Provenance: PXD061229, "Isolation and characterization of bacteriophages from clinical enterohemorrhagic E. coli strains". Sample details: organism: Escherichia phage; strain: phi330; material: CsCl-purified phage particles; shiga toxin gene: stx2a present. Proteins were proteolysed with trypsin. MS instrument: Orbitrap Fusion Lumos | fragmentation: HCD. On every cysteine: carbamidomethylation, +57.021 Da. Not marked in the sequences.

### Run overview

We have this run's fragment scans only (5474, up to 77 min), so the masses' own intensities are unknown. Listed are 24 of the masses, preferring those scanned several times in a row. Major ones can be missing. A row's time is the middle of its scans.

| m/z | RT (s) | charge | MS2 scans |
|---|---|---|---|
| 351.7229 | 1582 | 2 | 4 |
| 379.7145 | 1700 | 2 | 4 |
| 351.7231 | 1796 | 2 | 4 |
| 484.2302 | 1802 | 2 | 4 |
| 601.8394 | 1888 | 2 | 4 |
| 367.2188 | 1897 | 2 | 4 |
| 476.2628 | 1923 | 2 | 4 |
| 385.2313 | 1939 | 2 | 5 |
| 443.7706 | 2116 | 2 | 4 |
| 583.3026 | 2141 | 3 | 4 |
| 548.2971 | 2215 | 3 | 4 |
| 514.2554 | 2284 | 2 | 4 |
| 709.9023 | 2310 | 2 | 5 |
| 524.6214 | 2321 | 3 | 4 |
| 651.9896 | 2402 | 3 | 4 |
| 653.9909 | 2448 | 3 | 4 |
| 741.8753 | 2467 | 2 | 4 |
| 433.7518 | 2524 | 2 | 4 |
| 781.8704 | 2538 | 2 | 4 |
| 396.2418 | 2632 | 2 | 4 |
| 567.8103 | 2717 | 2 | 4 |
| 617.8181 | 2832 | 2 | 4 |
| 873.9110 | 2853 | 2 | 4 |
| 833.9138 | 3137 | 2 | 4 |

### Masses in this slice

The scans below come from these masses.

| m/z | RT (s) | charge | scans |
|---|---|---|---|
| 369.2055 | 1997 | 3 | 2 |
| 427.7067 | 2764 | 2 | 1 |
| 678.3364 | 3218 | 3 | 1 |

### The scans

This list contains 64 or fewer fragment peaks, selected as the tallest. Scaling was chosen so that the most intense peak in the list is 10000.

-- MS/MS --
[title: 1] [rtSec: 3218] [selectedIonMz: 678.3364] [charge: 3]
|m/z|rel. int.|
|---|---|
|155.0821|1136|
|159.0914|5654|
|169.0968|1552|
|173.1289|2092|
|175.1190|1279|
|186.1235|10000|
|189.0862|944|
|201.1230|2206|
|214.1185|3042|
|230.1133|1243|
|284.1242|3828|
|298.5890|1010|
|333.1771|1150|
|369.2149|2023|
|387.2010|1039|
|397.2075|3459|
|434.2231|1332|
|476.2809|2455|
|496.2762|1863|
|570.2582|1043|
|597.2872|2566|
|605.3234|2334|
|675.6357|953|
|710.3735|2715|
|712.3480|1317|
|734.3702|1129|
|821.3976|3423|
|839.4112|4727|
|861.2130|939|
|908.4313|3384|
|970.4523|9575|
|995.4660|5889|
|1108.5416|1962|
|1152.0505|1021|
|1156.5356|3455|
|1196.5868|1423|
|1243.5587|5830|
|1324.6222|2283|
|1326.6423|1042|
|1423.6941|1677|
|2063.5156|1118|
Top hit: NVPGEIVESLSSSEESITR (99%)
Identified fragments:
- 186.12: a2
- 995.47: y9
- 284.12: PGE internal
- 397.21: PGEI internal
- 821.40: y7
- 908.43: y8
- 214.12: b2
- 476.28: y4
- 605.32: y5
- 1324.62: y12
- 1108.54: y10
- 496.28: PGEIV internal
- 1423.69: y13
- 712.35: y13²⁺
- 175.12: y1
- 734.37: y6

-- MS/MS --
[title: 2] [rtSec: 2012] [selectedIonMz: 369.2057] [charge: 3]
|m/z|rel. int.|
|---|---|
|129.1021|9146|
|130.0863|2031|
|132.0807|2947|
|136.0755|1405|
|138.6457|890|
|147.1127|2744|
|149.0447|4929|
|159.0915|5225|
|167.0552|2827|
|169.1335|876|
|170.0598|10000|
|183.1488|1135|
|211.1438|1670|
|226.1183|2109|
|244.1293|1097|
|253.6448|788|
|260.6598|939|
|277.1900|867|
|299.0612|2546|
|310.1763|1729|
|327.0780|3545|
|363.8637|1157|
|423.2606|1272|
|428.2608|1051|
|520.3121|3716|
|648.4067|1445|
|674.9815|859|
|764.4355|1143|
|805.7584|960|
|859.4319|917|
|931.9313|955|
Top hit: WGVDKPLYK (99%)
Identified fragments:
- 129.10: y1-H2O
- 159.09: Imm-W
- 520.31: y4
- 147.11: y1
- 130.09: y1-NH3
- 310.18: y2
- 648.41: y5
- 136.08: Imm-Y
- 423.26: y3
- 260.66: y4²⁺

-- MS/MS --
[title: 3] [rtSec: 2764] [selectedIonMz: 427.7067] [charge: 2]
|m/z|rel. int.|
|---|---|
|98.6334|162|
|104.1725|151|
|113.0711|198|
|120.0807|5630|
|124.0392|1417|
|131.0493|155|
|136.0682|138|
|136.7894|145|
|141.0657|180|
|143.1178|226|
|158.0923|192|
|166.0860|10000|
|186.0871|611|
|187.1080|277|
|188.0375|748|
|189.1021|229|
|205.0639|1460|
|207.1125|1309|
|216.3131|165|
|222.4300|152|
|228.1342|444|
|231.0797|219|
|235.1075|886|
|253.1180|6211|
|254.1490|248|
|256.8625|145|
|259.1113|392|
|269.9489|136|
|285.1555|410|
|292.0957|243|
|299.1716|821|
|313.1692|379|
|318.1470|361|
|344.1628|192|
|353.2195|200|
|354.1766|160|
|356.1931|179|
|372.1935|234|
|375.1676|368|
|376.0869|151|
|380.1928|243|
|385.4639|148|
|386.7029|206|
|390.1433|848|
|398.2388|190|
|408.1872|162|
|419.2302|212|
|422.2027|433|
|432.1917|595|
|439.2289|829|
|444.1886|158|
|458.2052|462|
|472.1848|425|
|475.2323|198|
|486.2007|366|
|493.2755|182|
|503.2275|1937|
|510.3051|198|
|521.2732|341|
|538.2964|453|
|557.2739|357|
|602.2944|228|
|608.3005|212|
Top hit: GM(ox)INAVSF (99%)
Identified fragments:
- 166.09: y1
- 253.12: y2
- 120.08: Imm-F
- 503.23: b5
- 205.06: b2
- 235.11: y2-H2O
- 439.23: b5-CH4SO
- 299.17: INA internal
- 186.09: NA internal
- 432.19: b4
- 538.30: b6-CH4SO
- 228.13: IN internal
- 285.16: NAV internal
- 375.17: M(ox)IN internal
- 486.20: b5-NH3
- 318.15: b3
- 187.11: VS internal
- 254.15: b3-CH4SO
- 602.29: b6
- 475.23: a5
- 158.09: NA-CO internal
- 398.24: INAV internal
- 141.07: b2-CH4SO

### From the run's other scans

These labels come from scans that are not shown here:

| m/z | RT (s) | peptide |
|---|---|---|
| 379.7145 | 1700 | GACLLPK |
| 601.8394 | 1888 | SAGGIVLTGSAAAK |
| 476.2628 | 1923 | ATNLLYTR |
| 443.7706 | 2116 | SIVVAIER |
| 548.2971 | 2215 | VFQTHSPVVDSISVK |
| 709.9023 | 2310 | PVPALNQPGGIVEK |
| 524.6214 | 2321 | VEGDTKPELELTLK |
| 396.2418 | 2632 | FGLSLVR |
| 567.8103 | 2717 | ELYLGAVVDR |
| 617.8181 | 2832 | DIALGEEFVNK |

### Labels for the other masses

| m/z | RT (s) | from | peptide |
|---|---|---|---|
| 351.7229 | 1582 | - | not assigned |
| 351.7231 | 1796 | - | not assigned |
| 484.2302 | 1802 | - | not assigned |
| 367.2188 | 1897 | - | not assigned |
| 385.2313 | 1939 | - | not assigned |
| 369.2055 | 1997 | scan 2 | WGVDKPLYK |
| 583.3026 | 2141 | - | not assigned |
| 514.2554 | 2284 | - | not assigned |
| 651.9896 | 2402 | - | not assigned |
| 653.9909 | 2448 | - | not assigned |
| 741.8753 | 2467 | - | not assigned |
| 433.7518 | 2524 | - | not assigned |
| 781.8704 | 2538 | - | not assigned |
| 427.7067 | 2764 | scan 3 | GM(ox)INAVSF |
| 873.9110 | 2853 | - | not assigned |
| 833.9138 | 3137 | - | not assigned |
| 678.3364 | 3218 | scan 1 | NVPGEIVESLSSSEESITR |